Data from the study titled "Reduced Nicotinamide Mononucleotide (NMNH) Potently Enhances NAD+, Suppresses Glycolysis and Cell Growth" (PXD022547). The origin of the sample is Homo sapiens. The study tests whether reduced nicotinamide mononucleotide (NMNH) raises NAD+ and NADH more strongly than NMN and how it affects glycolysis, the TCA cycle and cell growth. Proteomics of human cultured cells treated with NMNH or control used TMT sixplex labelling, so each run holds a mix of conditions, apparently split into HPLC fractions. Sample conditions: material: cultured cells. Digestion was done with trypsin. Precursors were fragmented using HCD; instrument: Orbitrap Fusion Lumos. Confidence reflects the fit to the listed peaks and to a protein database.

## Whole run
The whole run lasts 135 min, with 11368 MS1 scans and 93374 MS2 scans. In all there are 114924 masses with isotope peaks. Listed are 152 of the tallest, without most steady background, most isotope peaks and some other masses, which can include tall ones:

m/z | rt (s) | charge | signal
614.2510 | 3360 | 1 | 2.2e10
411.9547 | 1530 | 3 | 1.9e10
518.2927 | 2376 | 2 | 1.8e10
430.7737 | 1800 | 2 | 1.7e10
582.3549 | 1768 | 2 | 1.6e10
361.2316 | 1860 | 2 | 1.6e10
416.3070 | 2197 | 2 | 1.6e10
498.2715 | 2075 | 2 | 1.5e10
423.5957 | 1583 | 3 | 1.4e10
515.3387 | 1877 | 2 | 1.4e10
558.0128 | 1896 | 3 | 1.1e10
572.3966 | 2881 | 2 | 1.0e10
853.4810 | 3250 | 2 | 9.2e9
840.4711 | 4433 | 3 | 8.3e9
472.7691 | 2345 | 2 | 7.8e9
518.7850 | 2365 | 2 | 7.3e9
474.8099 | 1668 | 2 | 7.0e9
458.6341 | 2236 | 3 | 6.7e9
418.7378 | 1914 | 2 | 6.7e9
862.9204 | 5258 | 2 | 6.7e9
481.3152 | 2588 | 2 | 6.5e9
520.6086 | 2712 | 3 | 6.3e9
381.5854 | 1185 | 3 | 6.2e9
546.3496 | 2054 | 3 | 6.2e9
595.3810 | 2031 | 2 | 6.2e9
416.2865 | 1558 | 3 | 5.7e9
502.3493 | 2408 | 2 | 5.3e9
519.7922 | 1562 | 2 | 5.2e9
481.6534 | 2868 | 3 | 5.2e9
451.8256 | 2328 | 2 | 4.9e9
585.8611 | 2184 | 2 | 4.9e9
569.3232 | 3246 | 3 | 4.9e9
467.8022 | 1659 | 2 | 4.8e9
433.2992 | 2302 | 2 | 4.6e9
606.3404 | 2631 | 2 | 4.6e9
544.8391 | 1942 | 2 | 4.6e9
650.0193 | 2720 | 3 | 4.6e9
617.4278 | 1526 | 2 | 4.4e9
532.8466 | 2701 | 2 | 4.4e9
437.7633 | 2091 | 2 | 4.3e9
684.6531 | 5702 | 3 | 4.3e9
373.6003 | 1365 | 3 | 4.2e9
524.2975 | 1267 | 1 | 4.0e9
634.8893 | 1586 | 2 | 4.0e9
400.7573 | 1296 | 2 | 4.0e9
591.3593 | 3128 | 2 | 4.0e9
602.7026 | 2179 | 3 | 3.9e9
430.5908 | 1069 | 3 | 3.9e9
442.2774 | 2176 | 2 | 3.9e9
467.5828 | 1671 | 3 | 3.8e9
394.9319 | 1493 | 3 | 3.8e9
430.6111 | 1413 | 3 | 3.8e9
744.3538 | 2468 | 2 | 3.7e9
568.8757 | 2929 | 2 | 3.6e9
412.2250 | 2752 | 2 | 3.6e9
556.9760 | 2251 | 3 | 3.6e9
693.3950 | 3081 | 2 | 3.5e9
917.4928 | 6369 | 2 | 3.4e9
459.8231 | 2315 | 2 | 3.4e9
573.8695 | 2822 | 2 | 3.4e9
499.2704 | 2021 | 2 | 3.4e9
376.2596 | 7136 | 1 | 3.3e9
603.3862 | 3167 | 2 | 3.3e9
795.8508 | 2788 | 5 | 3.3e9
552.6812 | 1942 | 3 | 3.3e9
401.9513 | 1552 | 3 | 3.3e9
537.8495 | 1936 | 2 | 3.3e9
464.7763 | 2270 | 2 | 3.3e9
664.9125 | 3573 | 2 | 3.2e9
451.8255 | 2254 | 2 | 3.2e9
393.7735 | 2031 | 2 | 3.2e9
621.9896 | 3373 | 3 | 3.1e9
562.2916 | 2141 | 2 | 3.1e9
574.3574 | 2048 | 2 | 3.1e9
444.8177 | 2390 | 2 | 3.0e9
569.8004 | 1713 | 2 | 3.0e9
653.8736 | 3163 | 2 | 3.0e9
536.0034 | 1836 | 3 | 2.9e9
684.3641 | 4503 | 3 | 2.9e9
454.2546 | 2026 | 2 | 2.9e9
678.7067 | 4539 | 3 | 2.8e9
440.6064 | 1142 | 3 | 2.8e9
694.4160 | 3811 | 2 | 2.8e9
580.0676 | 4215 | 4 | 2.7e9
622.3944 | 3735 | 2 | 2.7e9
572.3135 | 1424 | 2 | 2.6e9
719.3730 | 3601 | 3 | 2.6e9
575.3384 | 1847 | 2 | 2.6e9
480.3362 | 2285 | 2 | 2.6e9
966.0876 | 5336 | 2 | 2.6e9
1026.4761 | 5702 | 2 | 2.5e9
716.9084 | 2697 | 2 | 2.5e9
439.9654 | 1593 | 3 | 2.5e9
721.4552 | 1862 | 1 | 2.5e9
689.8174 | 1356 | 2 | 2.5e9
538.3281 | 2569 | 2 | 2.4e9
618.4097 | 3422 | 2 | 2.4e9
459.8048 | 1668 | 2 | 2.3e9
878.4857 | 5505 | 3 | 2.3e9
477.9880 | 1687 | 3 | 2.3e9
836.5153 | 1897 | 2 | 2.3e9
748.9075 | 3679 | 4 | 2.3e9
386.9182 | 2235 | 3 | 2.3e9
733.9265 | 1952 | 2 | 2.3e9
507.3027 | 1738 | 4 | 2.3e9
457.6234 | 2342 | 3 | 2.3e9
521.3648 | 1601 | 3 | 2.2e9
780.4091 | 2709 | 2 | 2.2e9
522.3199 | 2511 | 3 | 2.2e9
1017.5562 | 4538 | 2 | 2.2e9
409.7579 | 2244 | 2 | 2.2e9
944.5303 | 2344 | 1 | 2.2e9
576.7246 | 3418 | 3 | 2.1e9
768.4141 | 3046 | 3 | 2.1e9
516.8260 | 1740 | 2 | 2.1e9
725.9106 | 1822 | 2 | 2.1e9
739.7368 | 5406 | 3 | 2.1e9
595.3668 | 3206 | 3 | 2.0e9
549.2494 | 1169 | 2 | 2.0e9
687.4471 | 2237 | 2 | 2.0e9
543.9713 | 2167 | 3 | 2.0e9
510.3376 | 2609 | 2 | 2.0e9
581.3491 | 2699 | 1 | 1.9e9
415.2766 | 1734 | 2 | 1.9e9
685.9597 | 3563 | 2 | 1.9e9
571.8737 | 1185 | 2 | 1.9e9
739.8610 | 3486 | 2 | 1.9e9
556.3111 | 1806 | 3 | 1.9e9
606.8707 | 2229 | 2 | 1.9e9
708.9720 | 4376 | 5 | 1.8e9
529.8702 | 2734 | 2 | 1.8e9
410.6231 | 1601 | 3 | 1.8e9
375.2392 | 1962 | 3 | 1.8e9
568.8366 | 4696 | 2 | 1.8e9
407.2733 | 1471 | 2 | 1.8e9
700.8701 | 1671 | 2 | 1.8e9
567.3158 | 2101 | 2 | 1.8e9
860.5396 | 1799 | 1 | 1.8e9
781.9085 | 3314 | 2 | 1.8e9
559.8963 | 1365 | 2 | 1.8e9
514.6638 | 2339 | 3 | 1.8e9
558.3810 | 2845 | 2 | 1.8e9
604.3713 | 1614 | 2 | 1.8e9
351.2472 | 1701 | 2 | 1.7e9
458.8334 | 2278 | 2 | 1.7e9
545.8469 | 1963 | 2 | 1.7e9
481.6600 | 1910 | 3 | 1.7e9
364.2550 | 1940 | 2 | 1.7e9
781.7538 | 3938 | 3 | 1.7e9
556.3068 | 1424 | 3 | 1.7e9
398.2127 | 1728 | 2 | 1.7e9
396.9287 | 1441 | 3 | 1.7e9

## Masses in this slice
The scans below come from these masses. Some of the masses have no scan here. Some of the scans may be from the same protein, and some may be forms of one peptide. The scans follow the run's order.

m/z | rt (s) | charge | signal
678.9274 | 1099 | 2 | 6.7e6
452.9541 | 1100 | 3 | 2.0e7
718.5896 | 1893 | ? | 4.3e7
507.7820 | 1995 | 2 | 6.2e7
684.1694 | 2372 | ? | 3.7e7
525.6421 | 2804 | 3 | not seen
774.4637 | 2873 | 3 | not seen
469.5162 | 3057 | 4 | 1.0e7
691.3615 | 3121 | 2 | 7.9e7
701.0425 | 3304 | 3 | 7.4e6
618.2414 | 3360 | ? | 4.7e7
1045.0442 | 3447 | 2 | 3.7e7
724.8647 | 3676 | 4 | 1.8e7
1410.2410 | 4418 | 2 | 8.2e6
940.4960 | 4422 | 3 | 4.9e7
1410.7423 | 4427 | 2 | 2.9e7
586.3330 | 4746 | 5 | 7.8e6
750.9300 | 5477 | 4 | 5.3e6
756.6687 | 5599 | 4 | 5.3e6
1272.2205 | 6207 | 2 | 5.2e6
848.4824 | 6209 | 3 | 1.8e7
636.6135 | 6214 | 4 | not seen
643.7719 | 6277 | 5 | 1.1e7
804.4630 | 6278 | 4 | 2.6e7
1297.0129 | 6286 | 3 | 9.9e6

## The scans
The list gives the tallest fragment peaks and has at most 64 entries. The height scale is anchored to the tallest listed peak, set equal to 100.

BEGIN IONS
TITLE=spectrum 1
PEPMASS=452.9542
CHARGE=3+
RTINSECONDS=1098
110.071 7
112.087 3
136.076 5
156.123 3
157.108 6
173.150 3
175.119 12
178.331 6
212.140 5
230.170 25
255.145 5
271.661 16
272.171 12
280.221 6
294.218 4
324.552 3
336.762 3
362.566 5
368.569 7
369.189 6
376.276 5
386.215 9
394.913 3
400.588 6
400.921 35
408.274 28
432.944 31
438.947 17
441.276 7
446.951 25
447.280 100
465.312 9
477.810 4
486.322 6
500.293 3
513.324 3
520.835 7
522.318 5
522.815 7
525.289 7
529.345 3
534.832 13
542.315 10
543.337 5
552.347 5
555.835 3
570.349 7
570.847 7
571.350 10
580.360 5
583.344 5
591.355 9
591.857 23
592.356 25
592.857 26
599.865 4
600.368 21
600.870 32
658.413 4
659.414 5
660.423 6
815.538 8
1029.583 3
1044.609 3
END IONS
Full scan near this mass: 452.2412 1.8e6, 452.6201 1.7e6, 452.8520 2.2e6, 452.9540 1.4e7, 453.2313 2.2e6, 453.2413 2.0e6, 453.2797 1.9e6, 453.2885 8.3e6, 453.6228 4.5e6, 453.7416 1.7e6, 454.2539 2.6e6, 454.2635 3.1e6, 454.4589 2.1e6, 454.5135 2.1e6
Ranking:
1. [+229.1629]-K[+229.1629]IDRNPR, confident, 99%
Source protein: Something about silencing protein 10 (UTP3, Q9NQZ2)
Annotated peaks:
447.280 → precursor-17(3+)
408.274 → b3(2+)
230.170 → tag ion
446.951 → precursor-18(3+)
271.661 → y4(2+)
534.832 → b5-17(2+)
175.119 → y1
272.171 → y2
542.315 → y4
386.215 → y3
815.538 → b3
525.289 → y4-17
369.189 → y3-17
157.108 → y1-18
486.322 → b4(2+)
255.145 → y2-17
294.218 → b1(2+)
477.810 → b4-17(2+)
112.087 → imm. R-17

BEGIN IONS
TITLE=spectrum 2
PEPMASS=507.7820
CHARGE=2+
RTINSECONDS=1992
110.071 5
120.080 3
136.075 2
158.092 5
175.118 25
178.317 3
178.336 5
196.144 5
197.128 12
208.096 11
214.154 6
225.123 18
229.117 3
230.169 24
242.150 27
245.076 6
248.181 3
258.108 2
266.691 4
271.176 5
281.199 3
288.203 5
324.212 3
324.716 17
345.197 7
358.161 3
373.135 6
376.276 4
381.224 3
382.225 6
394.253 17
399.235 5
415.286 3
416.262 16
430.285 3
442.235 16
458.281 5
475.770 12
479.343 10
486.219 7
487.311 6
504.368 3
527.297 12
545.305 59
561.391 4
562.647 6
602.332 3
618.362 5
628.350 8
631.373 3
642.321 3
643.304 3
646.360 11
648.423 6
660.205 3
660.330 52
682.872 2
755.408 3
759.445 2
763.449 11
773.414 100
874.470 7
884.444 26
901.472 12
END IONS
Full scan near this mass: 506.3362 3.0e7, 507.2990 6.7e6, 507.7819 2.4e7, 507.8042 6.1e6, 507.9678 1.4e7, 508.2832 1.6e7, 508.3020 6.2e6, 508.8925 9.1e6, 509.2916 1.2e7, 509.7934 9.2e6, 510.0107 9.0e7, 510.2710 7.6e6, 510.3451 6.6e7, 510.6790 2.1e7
Ranking: unknown

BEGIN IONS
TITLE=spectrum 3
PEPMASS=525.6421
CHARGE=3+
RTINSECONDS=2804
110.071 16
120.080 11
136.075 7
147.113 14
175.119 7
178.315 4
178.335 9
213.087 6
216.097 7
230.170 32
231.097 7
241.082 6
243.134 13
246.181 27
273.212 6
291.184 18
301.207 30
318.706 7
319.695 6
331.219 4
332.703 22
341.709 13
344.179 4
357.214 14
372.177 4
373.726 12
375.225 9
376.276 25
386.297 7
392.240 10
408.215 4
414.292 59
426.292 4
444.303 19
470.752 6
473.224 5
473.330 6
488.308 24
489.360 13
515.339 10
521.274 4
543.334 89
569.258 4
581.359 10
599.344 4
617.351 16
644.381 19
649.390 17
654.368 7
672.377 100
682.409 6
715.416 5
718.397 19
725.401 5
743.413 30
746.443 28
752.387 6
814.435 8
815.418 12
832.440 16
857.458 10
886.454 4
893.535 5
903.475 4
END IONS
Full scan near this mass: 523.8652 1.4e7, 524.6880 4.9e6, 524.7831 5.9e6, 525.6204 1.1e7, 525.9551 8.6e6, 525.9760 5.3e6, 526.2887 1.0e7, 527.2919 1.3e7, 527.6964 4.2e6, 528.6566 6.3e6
Ranking:
1. [+229.1629]-TIHTFPC[+57.0215]LK[+229.1629], confident, 99%
Source protein: Cerebellar degeneration-related protein 2-like (CDR2L, Q86X02)
Annotated peaks:
230.170 → tag ion
746.443 → y4
376.276 → y1
332.703 → b4-18(2+)
444.303 → b2
291.184 → b3(2+)
649.390 → y3
110.071 → imm. H
489.360 → y2
341.709 → b4(2+)
373.726 → y4(2+)
120.080 → imm. F
581.359 → b3
682.409 → b4
331.219 → b1
426.292 → b2-18

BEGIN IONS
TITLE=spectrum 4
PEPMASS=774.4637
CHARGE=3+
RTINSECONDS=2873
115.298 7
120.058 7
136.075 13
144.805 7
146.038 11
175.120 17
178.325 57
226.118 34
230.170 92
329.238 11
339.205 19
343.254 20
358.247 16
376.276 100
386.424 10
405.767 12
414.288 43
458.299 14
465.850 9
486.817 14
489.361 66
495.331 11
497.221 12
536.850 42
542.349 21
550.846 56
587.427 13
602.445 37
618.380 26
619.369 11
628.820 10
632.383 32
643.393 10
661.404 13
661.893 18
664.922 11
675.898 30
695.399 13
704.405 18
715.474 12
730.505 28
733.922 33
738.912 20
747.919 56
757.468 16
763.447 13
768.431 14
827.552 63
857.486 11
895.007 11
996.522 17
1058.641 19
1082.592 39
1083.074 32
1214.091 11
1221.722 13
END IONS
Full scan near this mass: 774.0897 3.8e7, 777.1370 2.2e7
Ranking:
1. [+229.1629]-K[+229.1629]QISGQYSGSPQLLK[+229.1629], confident, 99%
Source protein: Dedicator of cytokinesis protein 7 (DOCK7, Q96N67)
Annotated peaks:
376.276 → y1
230.170 → tag ion
489.361 → y2
827.552 → y5
747.919 → b10(2+)
550.846 → b6(2+)
414.288 → y5(2+)
602.445 → y3
226.118 → int. PQ
632.383 → b7(2+)
675.898 → b8(2+)
730.505 → y4
738.912 → b10-18(2+)
1058.641 → y8
339.205 → int. PQL
704.405 → b9(2+)
358.247 → b2(2+)
486.817 → b5(2+)
458.299 → b4(2+)
136.075 → imm. Y
587.427 → b1
695.399 → b9-18(2+)
1221.722 → y9
405.767 → y5-17(2+)

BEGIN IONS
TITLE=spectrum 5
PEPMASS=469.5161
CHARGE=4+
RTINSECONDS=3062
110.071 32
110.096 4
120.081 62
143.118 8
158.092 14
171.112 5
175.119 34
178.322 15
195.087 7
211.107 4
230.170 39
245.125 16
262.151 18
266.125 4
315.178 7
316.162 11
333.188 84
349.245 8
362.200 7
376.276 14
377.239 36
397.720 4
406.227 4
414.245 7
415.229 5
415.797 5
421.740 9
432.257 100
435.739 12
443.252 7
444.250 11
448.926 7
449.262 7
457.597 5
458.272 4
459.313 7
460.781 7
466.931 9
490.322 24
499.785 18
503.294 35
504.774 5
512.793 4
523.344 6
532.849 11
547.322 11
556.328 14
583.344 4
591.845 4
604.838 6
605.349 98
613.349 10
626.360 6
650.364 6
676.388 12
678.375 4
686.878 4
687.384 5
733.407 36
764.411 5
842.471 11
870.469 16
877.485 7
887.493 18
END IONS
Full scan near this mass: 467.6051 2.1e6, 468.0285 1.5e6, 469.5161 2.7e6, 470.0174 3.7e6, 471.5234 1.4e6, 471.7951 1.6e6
Ranking: no peptide assigned

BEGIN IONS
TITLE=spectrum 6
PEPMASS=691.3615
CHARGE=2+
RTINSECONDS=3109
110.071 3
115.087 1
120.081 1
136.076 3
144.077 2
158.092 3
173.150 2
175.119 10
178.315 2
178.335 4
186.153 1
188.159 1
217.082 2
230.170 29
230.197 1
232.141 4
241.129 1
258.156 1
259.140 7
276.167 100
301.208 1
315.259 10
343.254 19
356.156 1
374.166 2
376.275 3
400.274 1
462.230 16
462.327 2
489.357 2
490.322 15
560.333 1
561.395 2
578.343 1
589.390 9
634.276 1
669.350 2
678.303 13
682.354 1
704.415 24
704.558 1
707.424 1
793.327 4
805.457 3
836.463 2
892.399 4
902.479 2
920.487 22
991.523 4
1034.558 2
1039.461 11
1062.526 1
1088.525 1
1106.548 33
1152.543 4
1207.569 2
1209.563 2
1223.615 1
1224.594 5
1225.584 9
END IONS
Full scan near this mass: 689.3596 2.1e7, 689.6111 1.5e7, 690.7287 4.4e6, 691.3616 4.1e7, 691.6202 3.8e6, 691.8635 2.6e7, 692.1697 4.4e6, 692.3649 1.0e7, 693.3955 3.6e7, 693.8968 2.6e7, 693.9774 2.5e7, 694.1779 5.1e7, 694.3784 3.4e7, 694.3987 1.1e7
Ranking:
1. [+229.1629]-LFVDTDADTR, confident, 99%
Source protein: Uridine-cytidine kinase 2 (UCK2, Q9BZX2)
Annotated peaks:
276.167 → y2
1106.548 → b8
230.170 → tag ion
704.415 → b4
920.487 → b6
343.254 → b1
462.230 → y4
490.322 → b2
678.303 → y6
1039.461 → y9
175.119 → y1
315.259 → a1
589.390 → b3
259.140 → y2-17
991.523 → b7
793.327 → y7
892.399 → y8
158.092 → y1-17
805.457 → b5
561.395 → a3
462.327 → a2
217.082 → int. DT
374.166 → y3-17
902.479 → b6-18
258.156 → y2-18
120.081 → imm. F
682.354 → precursor-18(2+)
1088.525 → b8-18

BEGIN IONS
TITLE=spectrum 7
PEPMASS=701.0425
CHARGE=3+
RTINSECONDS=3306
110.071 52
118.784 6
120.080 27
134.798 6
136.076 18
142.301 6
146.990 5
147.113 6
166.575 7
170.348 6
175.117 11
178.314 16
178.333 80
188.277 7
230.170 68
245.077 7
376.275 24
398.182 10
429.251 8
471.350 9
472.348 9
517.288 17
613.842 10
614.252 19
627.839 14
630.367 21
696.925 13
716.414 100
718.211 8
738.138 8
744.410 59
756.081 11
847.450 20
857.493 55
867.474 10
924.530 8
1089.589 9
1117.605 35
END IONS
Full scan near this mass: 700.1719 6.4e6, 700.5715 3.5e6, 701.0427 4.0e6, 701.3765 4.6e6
Ranking:
1. [+229.1629]-ESALNLPYHMPENK[+229.1629], confident, 99%
Source protein: Claspin (CLSPN, Q9HAW4)
Annotated peaks:
716.414 → y4
230.170 → tag ion
744.410 → b5
857.493 → b6
110.071 → imm. H
1117.605 → b8
376.275 → y1
630.367 → b4
847.450 → y5
136.076 → imm. Y
517.288 → b3
627.839 → b9(2+)
398.182 → int. PYH

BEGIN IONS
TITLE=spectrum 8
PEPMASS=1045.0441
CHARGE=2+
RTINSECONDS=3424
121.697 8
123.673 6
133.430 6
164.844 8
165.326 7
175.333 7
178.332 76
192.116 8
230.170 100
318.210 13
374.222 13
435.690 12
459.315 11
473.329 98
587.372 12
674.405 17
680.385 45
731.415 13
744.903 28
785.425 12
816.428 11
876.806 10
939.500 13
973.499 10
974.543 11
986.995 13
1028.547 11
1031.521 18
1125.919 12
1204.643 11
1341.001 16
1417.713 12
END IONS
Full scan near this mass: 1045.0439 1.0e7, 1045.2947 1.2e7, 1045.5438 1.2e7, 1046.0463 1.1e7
Ranking:
1. [+229.1629]-GGPMRGGPGPGPGPYHRGR, possible, 60%
Source protein: Serine/threonine-protein phosphatase 1 regulatory subunit 10 (PPP1R10, Q96QC0), if the peptide is right
Annotated peaks:
230.170 → tag ion
939.500 → b8
785.425 → b6

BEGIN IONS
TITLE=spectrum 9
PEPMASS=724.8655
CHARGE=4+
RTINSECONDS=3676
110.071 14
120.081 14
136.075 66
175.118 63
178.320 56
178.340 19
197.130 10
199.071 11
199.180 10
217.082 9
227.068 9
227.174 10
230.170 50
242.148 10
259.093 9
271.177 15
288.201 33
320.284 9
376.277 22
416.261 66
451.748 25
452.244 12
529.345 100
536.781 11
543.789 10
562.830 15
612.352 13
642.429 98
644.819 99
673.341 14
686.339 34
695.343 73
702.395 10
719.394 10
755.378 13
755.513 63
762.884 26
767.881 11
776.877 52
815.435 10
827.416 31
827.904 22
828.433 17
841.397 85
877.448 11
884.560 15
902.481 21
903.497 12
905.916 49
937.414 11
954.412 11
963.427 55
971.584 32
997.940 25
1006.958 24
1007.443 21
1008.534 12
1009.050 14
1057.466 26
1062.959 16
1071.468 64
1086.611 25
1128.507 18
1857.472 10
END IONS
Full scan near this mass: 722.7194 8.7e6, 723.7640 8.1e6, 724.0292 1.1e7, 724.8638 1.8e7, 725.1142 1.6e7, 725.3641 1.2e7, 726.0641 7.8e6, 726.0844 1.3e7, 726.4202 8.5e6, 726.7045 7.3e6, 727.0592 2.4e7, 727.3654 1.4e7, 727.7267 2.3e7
Ranking:
1. TDK[+229.1629]GRDPSSDTYEEDSELLLQIR, confident, 99%
Source protein: SUMO-activating enzyme subunit 1 (SAE1, Q9UBE0)
Annotated peaks:
529.345 → y4
644.819 → b10(2+)
642.429 → y5
841.397 → b13(2+)
695.343 → b11(2+)
416.261 → y3
136.075 → imm. Y
1071.468 → b17(2+)
175.118 → y1
755.513 → y6
963.427 → b15(2+)
776.877 → b12(2+)
230.170 → tag ion
905.916 → b14(2+)
686.339 → b11-18(2+)
288.201 → y2
971.584 → y8
997.940 → b16-18(2+)
451.748 → b6(2+)
1086.611 → y9
902.481 → b6
1062.959 → b17-17(2+)
884.560 → y7
271.177 → y2-17
199.071 → b2-18
199.180 → int. LL-28
242.148 → int. LQ
543.789 → b8(2+)
227.174 → int. LL
217.082 → b2
259.093 → int. EE

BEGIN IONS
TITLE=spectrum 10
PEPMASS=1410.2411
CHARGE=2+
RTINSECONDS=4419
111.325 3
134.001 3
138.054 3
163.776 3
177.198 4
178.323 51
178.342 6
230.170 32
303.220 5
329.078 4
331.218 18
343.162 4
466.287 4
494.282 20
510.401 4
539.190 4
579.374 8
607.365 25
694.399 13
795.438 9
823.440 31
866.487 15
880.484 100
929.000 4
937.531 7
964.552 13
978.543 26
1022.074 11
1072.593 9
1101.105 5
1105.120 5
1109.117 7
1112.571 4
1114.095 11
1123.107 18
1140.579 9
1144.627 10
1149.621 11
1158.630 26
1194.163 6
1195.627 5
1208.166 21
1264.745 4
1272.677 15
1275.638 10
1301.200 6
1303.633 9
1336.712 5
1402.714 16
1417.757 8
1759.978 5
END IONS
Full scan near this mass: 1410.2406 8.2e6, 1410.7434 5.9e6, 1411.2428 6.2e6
Ranking:
1. [+229.1629]-TYLSEGPYYVK[+229.1629]PVSTTAVEGAE, confident, 99%
Source protein: 26S proteasome non-ATPase regulatory subunit 5 (PSMD5, Q16401)
Annotated peaks:
880.484 → b11(2+)
230.170 → tag ion
823.440 → b5
978.543 → b13(2+)
1158.630 → b17(2+)
607.365 → b3
1208.166 → b18(2+)
494.282 → b2
331.218 → b1
1123.107 → b16(2+)
1402.714 → b10
1272.677 → b19(2+)
694.399 → b4
1149.621 → b17-18(2+)
1022.074 → b14(2+)
1114.095 → b16-18(2+)
1275.638 → a9
1303.633 → b9
1140.579 → b8
1072.593 → b15(2+)
1417.757 → y12
579.374 → a3
1301.200 → b20(2+)
1759.978 → b11
1336.712 → b21(2+)
303.220 → a1
466.287 → a2
929.000 → b12(2+)

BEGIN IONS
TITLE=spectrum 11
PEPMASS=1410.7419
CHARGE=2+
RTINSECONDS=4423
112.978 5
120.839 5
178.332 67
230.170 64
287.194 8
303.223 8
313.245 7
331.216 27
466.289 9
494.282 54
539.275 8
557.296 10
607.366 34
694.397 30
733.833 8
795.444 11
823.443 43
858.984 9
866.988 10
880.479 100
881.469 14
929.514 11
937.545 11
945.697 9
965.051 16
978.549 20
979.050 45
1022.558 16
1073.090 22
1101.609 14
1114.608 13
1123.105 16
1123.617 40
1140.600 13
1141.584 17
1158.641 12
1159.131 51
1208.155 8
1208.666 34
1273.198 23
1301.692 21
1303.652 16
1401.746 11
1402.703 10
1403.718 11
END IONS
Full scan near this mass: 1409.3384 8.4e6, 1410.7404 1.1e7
Ranking:
1. [+229.1629]-TYLSEGPYYVK[+229.1629]PVSTTAVEGAE picked at isotope +1, confident, 99%
Source protein: 26S proteasome non-ATPase regulatory subunit 5 (PSMD5, Q16401)
Annotated peaks:
880.479 → b6
230.170 → tag ion
494.282 → b2
979.050 → b13(2+) isotope
823.443 → b5
1208.666 → b18(2+) isotope
607.366 → b3
694.397 → b4
331.216 → b1
978.549 → b13(2+)
1123.105 → b16(2+)
1303.652 → b9
1140.600 → b8
1114.608 → b16-17(2+)
1158.641 → b17(2+)
795.444 → a5
1401.746 → precursor-17(2+)
1402.703 → b10
557.296 → int. PVSTTA
466.289 → a2
303.223 → a1
1208.155 → b18(2+)

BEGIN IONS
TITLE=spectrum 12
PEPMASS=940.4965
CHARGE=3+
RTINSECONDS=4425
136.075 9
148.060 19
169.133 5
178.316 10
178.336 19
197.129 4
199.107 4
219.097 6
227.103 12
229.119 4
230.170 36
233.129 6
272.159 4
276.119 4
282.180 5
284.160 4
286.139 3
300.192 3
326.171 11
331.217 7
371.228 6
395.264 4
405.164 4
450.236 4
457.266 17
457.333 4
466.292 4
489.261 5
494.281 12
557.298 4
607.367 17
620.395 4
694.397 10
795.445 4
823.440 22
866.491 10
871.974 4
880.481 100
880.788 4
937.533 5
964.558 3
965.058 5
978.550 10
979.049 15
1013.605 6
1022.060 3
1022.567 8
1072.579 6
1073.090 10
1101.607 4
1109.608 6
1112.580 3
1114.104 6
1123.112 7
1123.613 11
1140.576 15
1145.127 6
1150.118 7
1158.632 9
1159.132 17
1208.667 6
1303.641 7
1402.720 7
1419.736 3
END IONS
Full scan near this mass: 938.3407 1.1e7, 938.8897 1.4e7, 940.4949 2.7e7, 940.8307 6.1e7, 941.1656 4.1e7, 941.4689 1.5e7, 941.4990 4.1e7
The same neutral mass as scan 10, in a different charge state and at about the same time. Recurring here: that scan's b9, b10, b11(2+), b13(2+), b14(2+), b15(2+), b16(2+) and b17(2+).
Ranking:
1. [+229.1629]-TYLSEGPYYVK[+229.1629]PVSTTAVEGAE, confident, 99%
Source protein: 26S proteasome non-ATPase regulatory subunit 5 (PSMD5, Q16401)
Annotated peaks:
880.481 → b11(2+)
230.170 → tag ion
823.440 → b5
148.060 → y1
607.367 → b3
1159.132 → b17(2+) isotope
979.049 → b13(2+) isotope
1140.576 → b8
494.281 → b2
1123.613 → b16(2+) isotope
1073.090 → b15(2+) isotope
694.397 → b4
978.550 → b13(2+)
1158.632 → b17(2+)
136.075 → imm. Y
1303.641 → b9
1402.720 → b10
1123.112 → b16(2+)
331.217 → b1
1150.118 → b17-17(2+)
219.097 → y2
1114.104 → b16-18(2+)
1072.579 → b15(2+)
169.133 → int. PV-28
620.395 → int. YVK[+229.1629]
405.164 → y4
276.119 → y3
466.292 → a2
197.129 → int. PV
272.159 → int. TAV
457.333 → int. VK[+229.1629]
284.160 → int. PVS
229.119 → int. VE
795.445 → a5
871.974 → b11-17(2+)
1112.580 → a8
1022.060 → b14(2+)
286.139 → int. VEG

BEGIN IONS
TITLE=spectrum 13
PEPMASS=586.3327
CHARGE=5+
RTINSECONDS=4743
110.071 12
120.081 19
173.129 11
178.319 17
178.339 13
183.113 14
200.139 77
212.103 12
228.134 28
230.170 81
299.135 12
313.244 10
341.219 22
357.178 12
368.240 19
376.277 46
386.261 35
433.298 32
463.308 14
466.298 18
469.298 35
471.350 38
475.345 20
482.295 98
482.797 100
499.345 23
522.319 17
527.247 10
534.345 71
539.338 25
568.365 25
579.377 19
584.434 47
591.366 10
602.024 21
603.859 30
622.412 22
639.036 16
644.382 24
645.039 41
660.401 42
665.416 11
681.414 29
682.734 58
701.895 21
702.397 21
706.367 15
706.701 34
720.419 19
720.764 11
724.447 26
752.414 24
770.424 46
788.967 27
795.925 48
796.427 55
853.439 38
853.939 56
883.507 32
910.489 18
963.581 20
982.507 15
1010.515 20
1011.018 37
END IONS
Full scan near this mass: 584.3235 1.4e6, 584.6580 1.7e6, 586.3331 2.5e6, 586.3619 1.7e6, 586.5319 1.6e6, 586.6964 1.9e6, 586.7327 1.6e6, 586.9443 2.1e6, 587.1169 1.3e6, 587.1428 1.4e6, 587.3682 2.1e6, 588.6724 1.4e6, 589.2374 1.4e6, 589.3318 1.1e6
Ranking:
1. NLILK[+229.1629]PGGSLDGMDMLHNFLK[+229.1629]R, probable, 90%
Source protein: Neurolysin, mitochondrial (NLN, Q9BYT8)
Annotated peaks:
230.170 → tag ion
200.139 → a2
853.939 → y12(2+) isotope
796.427 → y11(2+) isotope
795.925 → y11(2+)
660.401 → b11-18(2+)
853.439 → y12(2+)
1011.018 → y16(2+) isotope
706.701 → y17(3+) isotope
228.134 → b2
644.382 → y8(2+)
341.219 → b3
702.397 → y9(2+) isotope
701.895 → y9(2+)
1010.515 → y16(2+)
120.081 → imm. F
522.319 → y6(2+)
706.367 → y17(3+)
110.071 → imm. H

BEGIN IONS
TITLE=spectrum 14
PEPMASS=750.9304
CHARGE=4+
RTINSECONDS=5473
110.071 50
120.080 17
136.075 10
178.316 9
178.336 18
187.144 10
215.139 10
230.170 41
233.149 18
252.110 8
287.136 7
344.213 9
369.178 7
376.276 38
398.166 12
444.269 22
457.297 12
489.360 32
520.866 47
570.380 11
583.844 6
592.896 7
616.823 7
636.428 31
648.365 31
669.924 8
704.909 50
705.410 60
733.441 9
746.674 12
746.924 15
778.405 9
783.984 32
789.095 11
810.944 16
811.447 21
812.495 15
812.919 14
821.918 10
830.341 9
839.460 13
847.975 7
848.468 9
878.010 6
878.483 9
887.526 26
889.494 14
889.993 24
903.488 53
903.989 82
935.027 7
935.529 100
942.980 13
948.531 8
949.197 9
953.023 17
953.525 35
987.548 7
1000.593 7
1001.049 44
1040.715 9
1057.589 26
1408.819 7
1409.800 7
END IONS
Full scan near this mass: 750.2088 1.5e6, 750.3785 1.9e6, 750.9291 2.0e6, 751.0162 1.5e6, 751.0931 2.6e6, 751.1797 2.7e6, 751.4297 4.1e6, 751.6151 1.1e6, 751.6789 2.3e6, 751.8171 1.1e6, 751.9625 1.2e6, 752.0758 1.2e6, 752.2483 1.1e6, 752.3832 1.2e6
Ranking:
1. [+229.1629]-NLILK[+229.1629]PGGSLDGMDMLHNFLK[+229.1629], confident, 99%
Source protein: Neurolysin, mitochondrial (NLN, Q9BYT8)
Annotated peaks:
935.529 → b14(2+)
110.071 → imm. H
520.866 → b5(2+)
1001.049 → b15(2+)
230.170 → tag ion
376.276 → y1
783.984 → b11(2+)
489.360 → y2
636.428 → y3
1057.589 → b16(2+)
887.526 → y5
444.269 → y5(2+)
120.080 → imm. F
746.924 → precursor-17(4+) isotope
812.495 → b12(2+)
457.297 → b2
746.674 → precursor-17(4+)
570.380 → b3
789.095 → b18(3+)
1040.715 → b5
733.441 → y4-17
344.213 → b1
252.110 → int. HN
669.924 → b9(2+)
878.010 → b13(2+)

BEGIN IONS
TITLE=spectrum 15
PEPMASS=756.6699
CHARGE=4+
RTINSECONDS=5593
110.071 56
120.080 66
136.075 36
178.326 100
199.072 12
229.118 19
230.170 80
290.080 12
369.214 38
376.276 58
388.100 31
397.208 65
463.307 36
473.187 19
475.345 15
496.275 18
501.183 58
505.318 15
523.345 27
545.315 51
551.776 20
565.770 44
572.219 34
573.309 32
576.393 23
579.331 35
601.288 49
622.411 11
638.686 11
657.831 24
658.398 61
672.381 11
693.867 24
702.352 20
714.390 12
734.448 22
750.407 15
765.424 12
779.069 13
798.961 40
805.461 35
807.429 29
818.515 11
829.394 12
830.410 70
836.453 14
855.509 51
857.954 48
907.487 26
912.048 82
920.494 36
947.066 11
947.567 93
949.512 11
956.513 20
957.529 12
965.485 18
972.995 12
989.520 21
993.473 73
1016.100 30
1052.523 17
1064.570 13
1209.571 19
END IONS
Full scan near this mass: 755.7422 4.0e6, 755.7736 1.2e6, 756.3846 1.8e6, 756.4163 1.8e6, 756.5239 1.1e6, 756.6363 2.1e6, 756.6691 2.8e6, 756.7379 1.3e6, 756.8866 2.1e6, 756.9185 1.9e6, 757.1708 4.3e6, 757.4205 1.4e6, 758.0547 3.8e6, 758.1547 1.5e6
Ranking:
1. [+229.1629]-EVDEQYHALLEK[+229.1629]YEELLSK[+229.1629], confident, 99%
Source protein: Cerebellar degeneration-related protein 2-like (CDR2L, Q86X02)
Annotated peaks:
947.567 → y6
912.048 → y11(2+)
230.170 → tag ion
993.473 → b6
830.410 → b5
376.276 → y1
110.071 → imm. H
545.315 → a3
855.509 → y10(2+)
601.288 → b8(2+)
565.770 → b7(2+)
798.961 → y9(2+)
463.307 → y2
136.075 → imm. Y
573.309 → b3
1016.100 → y13(2+)
657.831 → b9(2+)
576.393 → y3
734.448 → y8(2+)
702.352 → b4
965.485 → a6
779.069 → b15(3+)
957.529 → b12(2+)
818.515 → y5
638.686 → b12(3+)

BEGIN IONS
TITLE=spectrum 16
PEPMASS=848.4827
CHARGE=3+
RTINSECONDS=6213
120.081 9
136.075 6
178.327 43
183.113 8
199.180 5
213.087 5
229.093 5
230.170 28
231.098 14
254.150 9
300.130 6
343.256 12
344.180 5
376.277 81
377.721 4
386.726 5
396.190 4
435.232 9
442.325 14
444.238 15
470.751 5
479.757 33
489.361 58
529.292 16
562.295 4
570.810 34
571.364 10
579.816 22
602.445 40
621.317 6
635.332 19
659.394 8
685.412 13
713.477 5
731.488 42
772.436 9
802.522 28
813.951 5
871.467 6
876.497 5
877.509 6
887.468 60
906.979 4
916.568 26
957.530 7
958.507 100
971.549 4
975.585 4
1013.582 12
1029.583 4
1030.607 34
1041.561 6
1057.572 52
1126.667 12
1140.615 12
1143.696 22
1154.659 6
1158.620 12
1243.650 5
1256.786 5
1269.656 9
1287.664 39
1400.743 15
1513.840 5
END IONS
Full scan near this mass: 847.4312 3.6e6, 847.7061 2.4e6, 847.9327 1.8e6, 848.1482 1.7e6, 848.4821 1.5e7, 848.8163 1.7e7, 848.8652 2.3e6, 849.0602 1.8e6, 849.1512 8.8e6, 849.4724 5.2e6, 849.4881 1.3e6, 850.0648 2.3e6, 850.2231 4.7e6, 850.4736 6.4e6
Ranking:
1. [+229.1629]-IVENSDAVTEILNNAELLK[+229.1629], confident, 99%
Source protein: 26S proteasome non-ATPase regulatory subunit 5 (PSMD5, Q16401)
Annotated peaks:
958.507 → b7
376.277 → y1
887.468 → b6
489.361 → y2
1057.572 → b8
731.488 → y4
602.445 → y3
1287.664 → b10
1030.607 → y7
230.170 → tag ion
802.522 → y5
916.568 → y6
1143.696 → y8
1400.743 → b11
231.098 → int. TE
442.325 → b2
685.412 → b4
1126.667 → y8-17
1158.620 → b9
343.256 → b1
1013.582 → y7-17
1140.615 → b9-18
571.364 → b3
1269.656 → b10-18
772.436 → b5
300.130 → int. NNA
877.509 → y14-18(2+)
229.093 → int. NN
1513.840 → b12
713.477 → y4-18
213.087 → int. TE-18
344.180 → int. TEI
1256.786 → y9
1029.583 → a8

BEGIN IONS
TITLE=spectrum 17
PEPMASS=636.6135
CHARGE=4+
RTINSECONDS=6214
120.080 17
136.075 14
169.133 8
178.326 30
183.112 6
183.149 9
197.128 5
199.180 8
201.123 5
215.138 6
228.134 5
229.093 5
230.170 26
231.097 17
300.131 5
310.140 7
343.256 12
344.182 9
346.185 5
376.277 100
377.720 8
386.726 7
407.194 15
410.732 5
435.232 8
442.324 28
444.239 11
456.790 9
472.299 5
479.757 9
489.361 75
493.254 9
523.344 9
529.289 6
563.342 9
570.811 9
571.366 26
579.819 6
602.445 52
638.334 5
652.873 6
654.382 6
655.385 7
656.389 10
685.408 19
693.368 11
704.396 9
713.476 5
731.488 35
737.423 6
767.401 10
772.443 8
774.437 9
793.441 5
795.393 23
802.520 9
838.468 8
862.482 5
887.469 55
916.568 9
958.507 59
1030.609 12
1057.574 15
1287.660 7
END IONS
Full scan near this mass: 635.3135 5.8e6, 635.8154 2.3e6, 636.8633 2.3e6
Same neutral mass as scan 16, at another charge and at about the same time. Recurring here: scan 16's b10, y1, y2, y3, y4, y5, y6 and y7.
Ranking:
1. [+229.1629]-IVENSDAVTEILNNAELLK[+229.1629], confident, 99%
Source protein: 26S proteasome non-ATPase regulatory subunit 5 (PSMD5, Q16401)
Annotated peaks:
376.277 → y1
489.361 → y2
958.507 → b7
887.469 → b6
602.445 → y3
731.488 → y4
442.324 → b2
571.366 → b3
230.170 → tag ion
685.408 → b4
231.097 → int. TE
1057.574 → b8
343.256 → b1
1030.609 → y7
344.182 → int. TEI
802.520 → y5
563.342 → y8-18(2+)
916.568 → y6
772.443 → b5
1287.660 → b10
183.112 → int. VT-18
228.134 → int. LN
300.131 → int. NNA
229.093 → int. NN
713.476 → y4-18
201.123 → int. VT

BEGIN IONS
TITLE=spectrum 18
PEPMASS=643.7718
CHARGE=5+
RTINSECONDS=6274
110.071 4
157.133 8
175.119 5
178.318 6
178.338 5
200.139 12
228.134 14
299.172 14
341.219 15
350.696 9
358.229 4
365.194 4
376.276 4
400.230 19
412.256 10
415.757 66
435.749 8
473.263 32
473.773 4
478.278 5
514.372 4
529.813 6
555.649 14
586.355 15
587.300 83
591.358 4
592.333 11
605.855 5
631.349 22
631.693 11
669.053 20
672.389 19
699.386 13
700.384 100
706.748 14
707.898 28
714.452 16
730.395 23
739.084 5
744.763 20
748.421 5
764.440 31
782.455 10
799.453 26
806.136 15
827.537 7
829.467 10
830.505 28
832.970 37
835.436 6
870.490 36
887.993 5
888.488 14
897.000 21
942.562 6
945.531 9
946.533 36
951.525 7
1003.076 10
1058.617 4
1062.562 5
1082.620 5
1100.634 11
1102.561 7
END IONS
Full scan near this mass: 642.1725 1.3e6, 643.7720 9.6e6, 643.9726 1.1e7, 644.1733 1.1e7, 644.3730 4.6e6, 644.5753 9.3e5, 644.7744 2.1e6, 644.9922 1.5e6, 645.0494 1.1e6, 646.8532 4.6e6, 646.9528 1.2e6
Ranking:
1. [+229.1629]-GADNLVAINLIVQHIQDILN[+0.9840]GGPSK[+229.1629]R, confident, 99%
Source protein: Uridine-cytidine kinase 2 (UCK2, Q9BZX2)
Annotated peaks:
700.384 → b5
587.300 → b4
415.757 → y6(2+)
832.970 → y13(2+)
870.490 → b7
946.533 → y15(2+)
764.440 → y12(2+)
707.898 → y11(2+)
830.505 → y6
799.453 → b6
897.000 → y14(2+)
669.053 → y16(3+)
744.763 → y18(3+)
672.389 → a5
806.136 → y20(3+)
586.355 → y9(2+)
341.219 → int. INL
299.172 → int. AIN
228.134 → int. NL
555.649 → y13(3+)
706.748 → y17(3+)
888.488 → y14-17(2+)
699.386 → y11-17(2+)
200.139 → int. NL-28
782.455 → y19(3+)
1003.076 → y16(2+)
412.256 → int. AINL
945.531 → y7
529.813 → y8(2+)
175.119 → y1
887.993 → y14-18(2+)
478.278 → int. IVQH
1058.617 → y8
110.071 → imm. H
365.194 → int. VQH
358.229 → b2

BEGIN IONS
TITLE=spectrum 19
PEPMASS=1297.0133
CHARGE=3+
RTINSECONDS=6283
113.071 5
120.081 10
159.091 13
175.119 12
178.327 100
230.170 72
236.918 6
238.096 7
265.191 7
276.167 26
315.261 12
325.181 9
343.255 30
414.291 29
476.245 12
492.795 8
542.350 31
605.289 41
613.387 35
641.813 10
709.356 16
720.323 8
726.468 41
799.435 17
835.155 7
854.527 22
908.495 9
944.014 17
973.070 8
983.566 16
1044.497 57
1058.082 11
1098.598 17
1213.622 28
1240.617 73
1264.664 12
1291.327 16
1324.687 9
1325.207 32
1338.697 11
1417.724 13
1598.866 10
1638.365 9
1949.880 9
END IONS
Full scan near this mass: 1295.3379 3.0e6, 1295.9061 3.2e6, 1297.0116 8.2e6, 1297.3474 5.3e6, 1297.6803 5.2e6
Ranking:
1. [+229.1629]-LAQALQEDDFGVAWVEAFAK[+229.1629]PVPQVDEAETR picked at isotope +1, confident, 99%
Source protein: Something about silencing protein 10 (UTP3, Q9NQZ2)
Annotated peaks:
1240.617 → y11
230.170 → tag ion
1044.497 → y9
605.289 → y5
726.468 → b5
613.387 → b4
542.350 → b3
343.255 → b1
414.291 → b2
1213.622 → b9
276.167 → y2
854.527 → b6
944.014 → y15(2+)
1098.598 → b8
799.435 → y12(2+)
983.566 → b7
159.091 → imm. W
1417.724 → b11
175.119 → y1
1264.664 → y21(2+)
476.245 → y4
315.261 → a1
1058.082 → y17(2+)
120.081 → imm. F
1324.687 → b20(2+)
908.495 → y14(2+)
720.323 → y6

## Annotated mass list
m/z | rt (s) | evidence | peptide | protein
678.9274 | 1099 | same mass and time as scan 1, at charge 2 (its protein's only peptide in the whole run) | [+229.1629]-K[+229.1629]IDRNPR | UTP3 (rests on one peptide)
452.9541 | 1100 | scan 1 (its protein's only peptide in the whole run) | [+229.1629]-K[+229.1629]IDRNPR | UTP3 (rests on one peptide)
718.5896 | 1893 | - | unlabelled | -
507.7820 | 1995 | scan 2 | unlabelled | -
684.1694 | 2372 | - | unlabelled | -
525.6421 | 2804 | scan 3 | [+229.1629]-TIHTFPC[+57.0215]LK[+229.1629] | CDR2L
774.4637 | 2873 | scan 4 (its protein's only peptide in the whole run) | [+229.1629]-K[+229.1629]QISGQYSGSPQLLK[+229.1629] | DOCK7 (rests on one peptide)
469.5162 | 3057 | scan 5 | unlabelled | -
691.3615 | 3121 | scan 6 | [+229.1629]-LFVDTDADTR | UCK2
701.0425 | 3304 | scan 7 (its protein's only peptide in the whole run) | [+229.1629]-ESALNLPYHMPENK[+229.1629] | CLSPN (rests on one peptide)
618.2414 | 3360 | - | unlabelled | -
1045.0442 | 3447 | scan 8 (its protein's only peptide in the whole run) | [+229.1629]-GGPMRGGPGPGPGPYHRGR (uncertain) | PPP1R10, if the peptide is right (rests on one peptide)
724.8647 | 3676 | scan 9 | TDK[+229.1629]GRDPSSDTYEEDSELLLQIR | SAE1
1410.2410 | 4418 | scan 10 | [+229.1629]-TYLSEGPYYVK[+229.1629]PVSTTAVEGAE | PSMD5
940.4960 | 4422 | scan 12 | [+229.1629]-TYLSEGPYYVK[+229.1629]PVSTTAVEGAE | PSMD5
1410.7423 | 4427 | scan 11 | [+229.1629]-TYLSEGPYYVK[+229.1629]PVSTTAVEGAE picked at isotope +1 | PSMD5
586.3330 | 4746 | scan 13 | NLILK[+229.1629]PGGSLDGMDMLHNFLK[+229.1629]R | NLN
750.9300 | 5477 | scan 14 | [+229.1629]-NLILK[+229.1629]PGGSLDGMDMLHNFLK[+229.1629] | NLN
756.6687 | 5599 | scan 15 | [+229.1629]-EVDEQYHALLEK[+229.1629]YEELLSK[+229.1629] | CDR2L
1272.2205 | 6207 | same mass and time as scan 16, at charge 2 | [+229.1629]-IVENSDAVTEILNNAELLK[+229.1629] | PSMD5
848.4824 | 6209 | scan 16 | [+229.1629]-IVENSDAVTEILNNAELLK[+229.1629] | PSMD5
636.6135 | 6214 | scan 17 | [+229.1629]-IVENSDAVTEILNNAELLK[+229.1629] | PSMD5
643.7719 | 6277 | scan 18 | [+229.1629]-GADNLVAINLIVQHIQDILN[+0.9840]GGPSK[+229.1629]R | UCK2
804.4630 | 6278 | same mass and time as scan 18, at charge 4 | [+229.1629]-GADNLVAINLIVQHIQDILN[+0.9840]GGPSK[+229.1629]R | UCK2
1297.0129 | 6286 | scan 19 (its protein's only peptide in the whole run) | [+229.1629]-LAQALQEDDFGVAWVEAFAK[+229.1629]PVPQVDEAETR picked at isotope +1 | UTP3 (rests on one peptide)

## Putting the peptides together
- Scans 1 and 19: 2 peptides of Something about silencing protein 10 (UTP3, Q9NQZ2). These scans cover residues 172-202 and 427-433 of its 479 residues.
- Scans 3 and 15: 2 peptides of Cerebellar degeneration-related protein 2-like (CDR2L, Q86X02). These scans cover residues 154-162 and 355-373 of its 465 residues.
- Scans 6 and 18: 2 peptides of Uridine-cytidine kinase 2 (UCK2, Q9BZX2). These scans cover residues 153-162 and 211-236 of its 261 residues.
- Scans 10, 11, 12, 16 and 17: 2 peptides of 26S proteasome non-ATPase regulatory subunit 5 (PSMD5, Q16401). These scans cover residues 110-128 and 483-504 of its 504 residues.
- Scans 13 and 14: 2 peptides of Neurolysin, mitochondrial (NLN, Q9BYT8). These scans cover residues 667-688 of its 704 residues.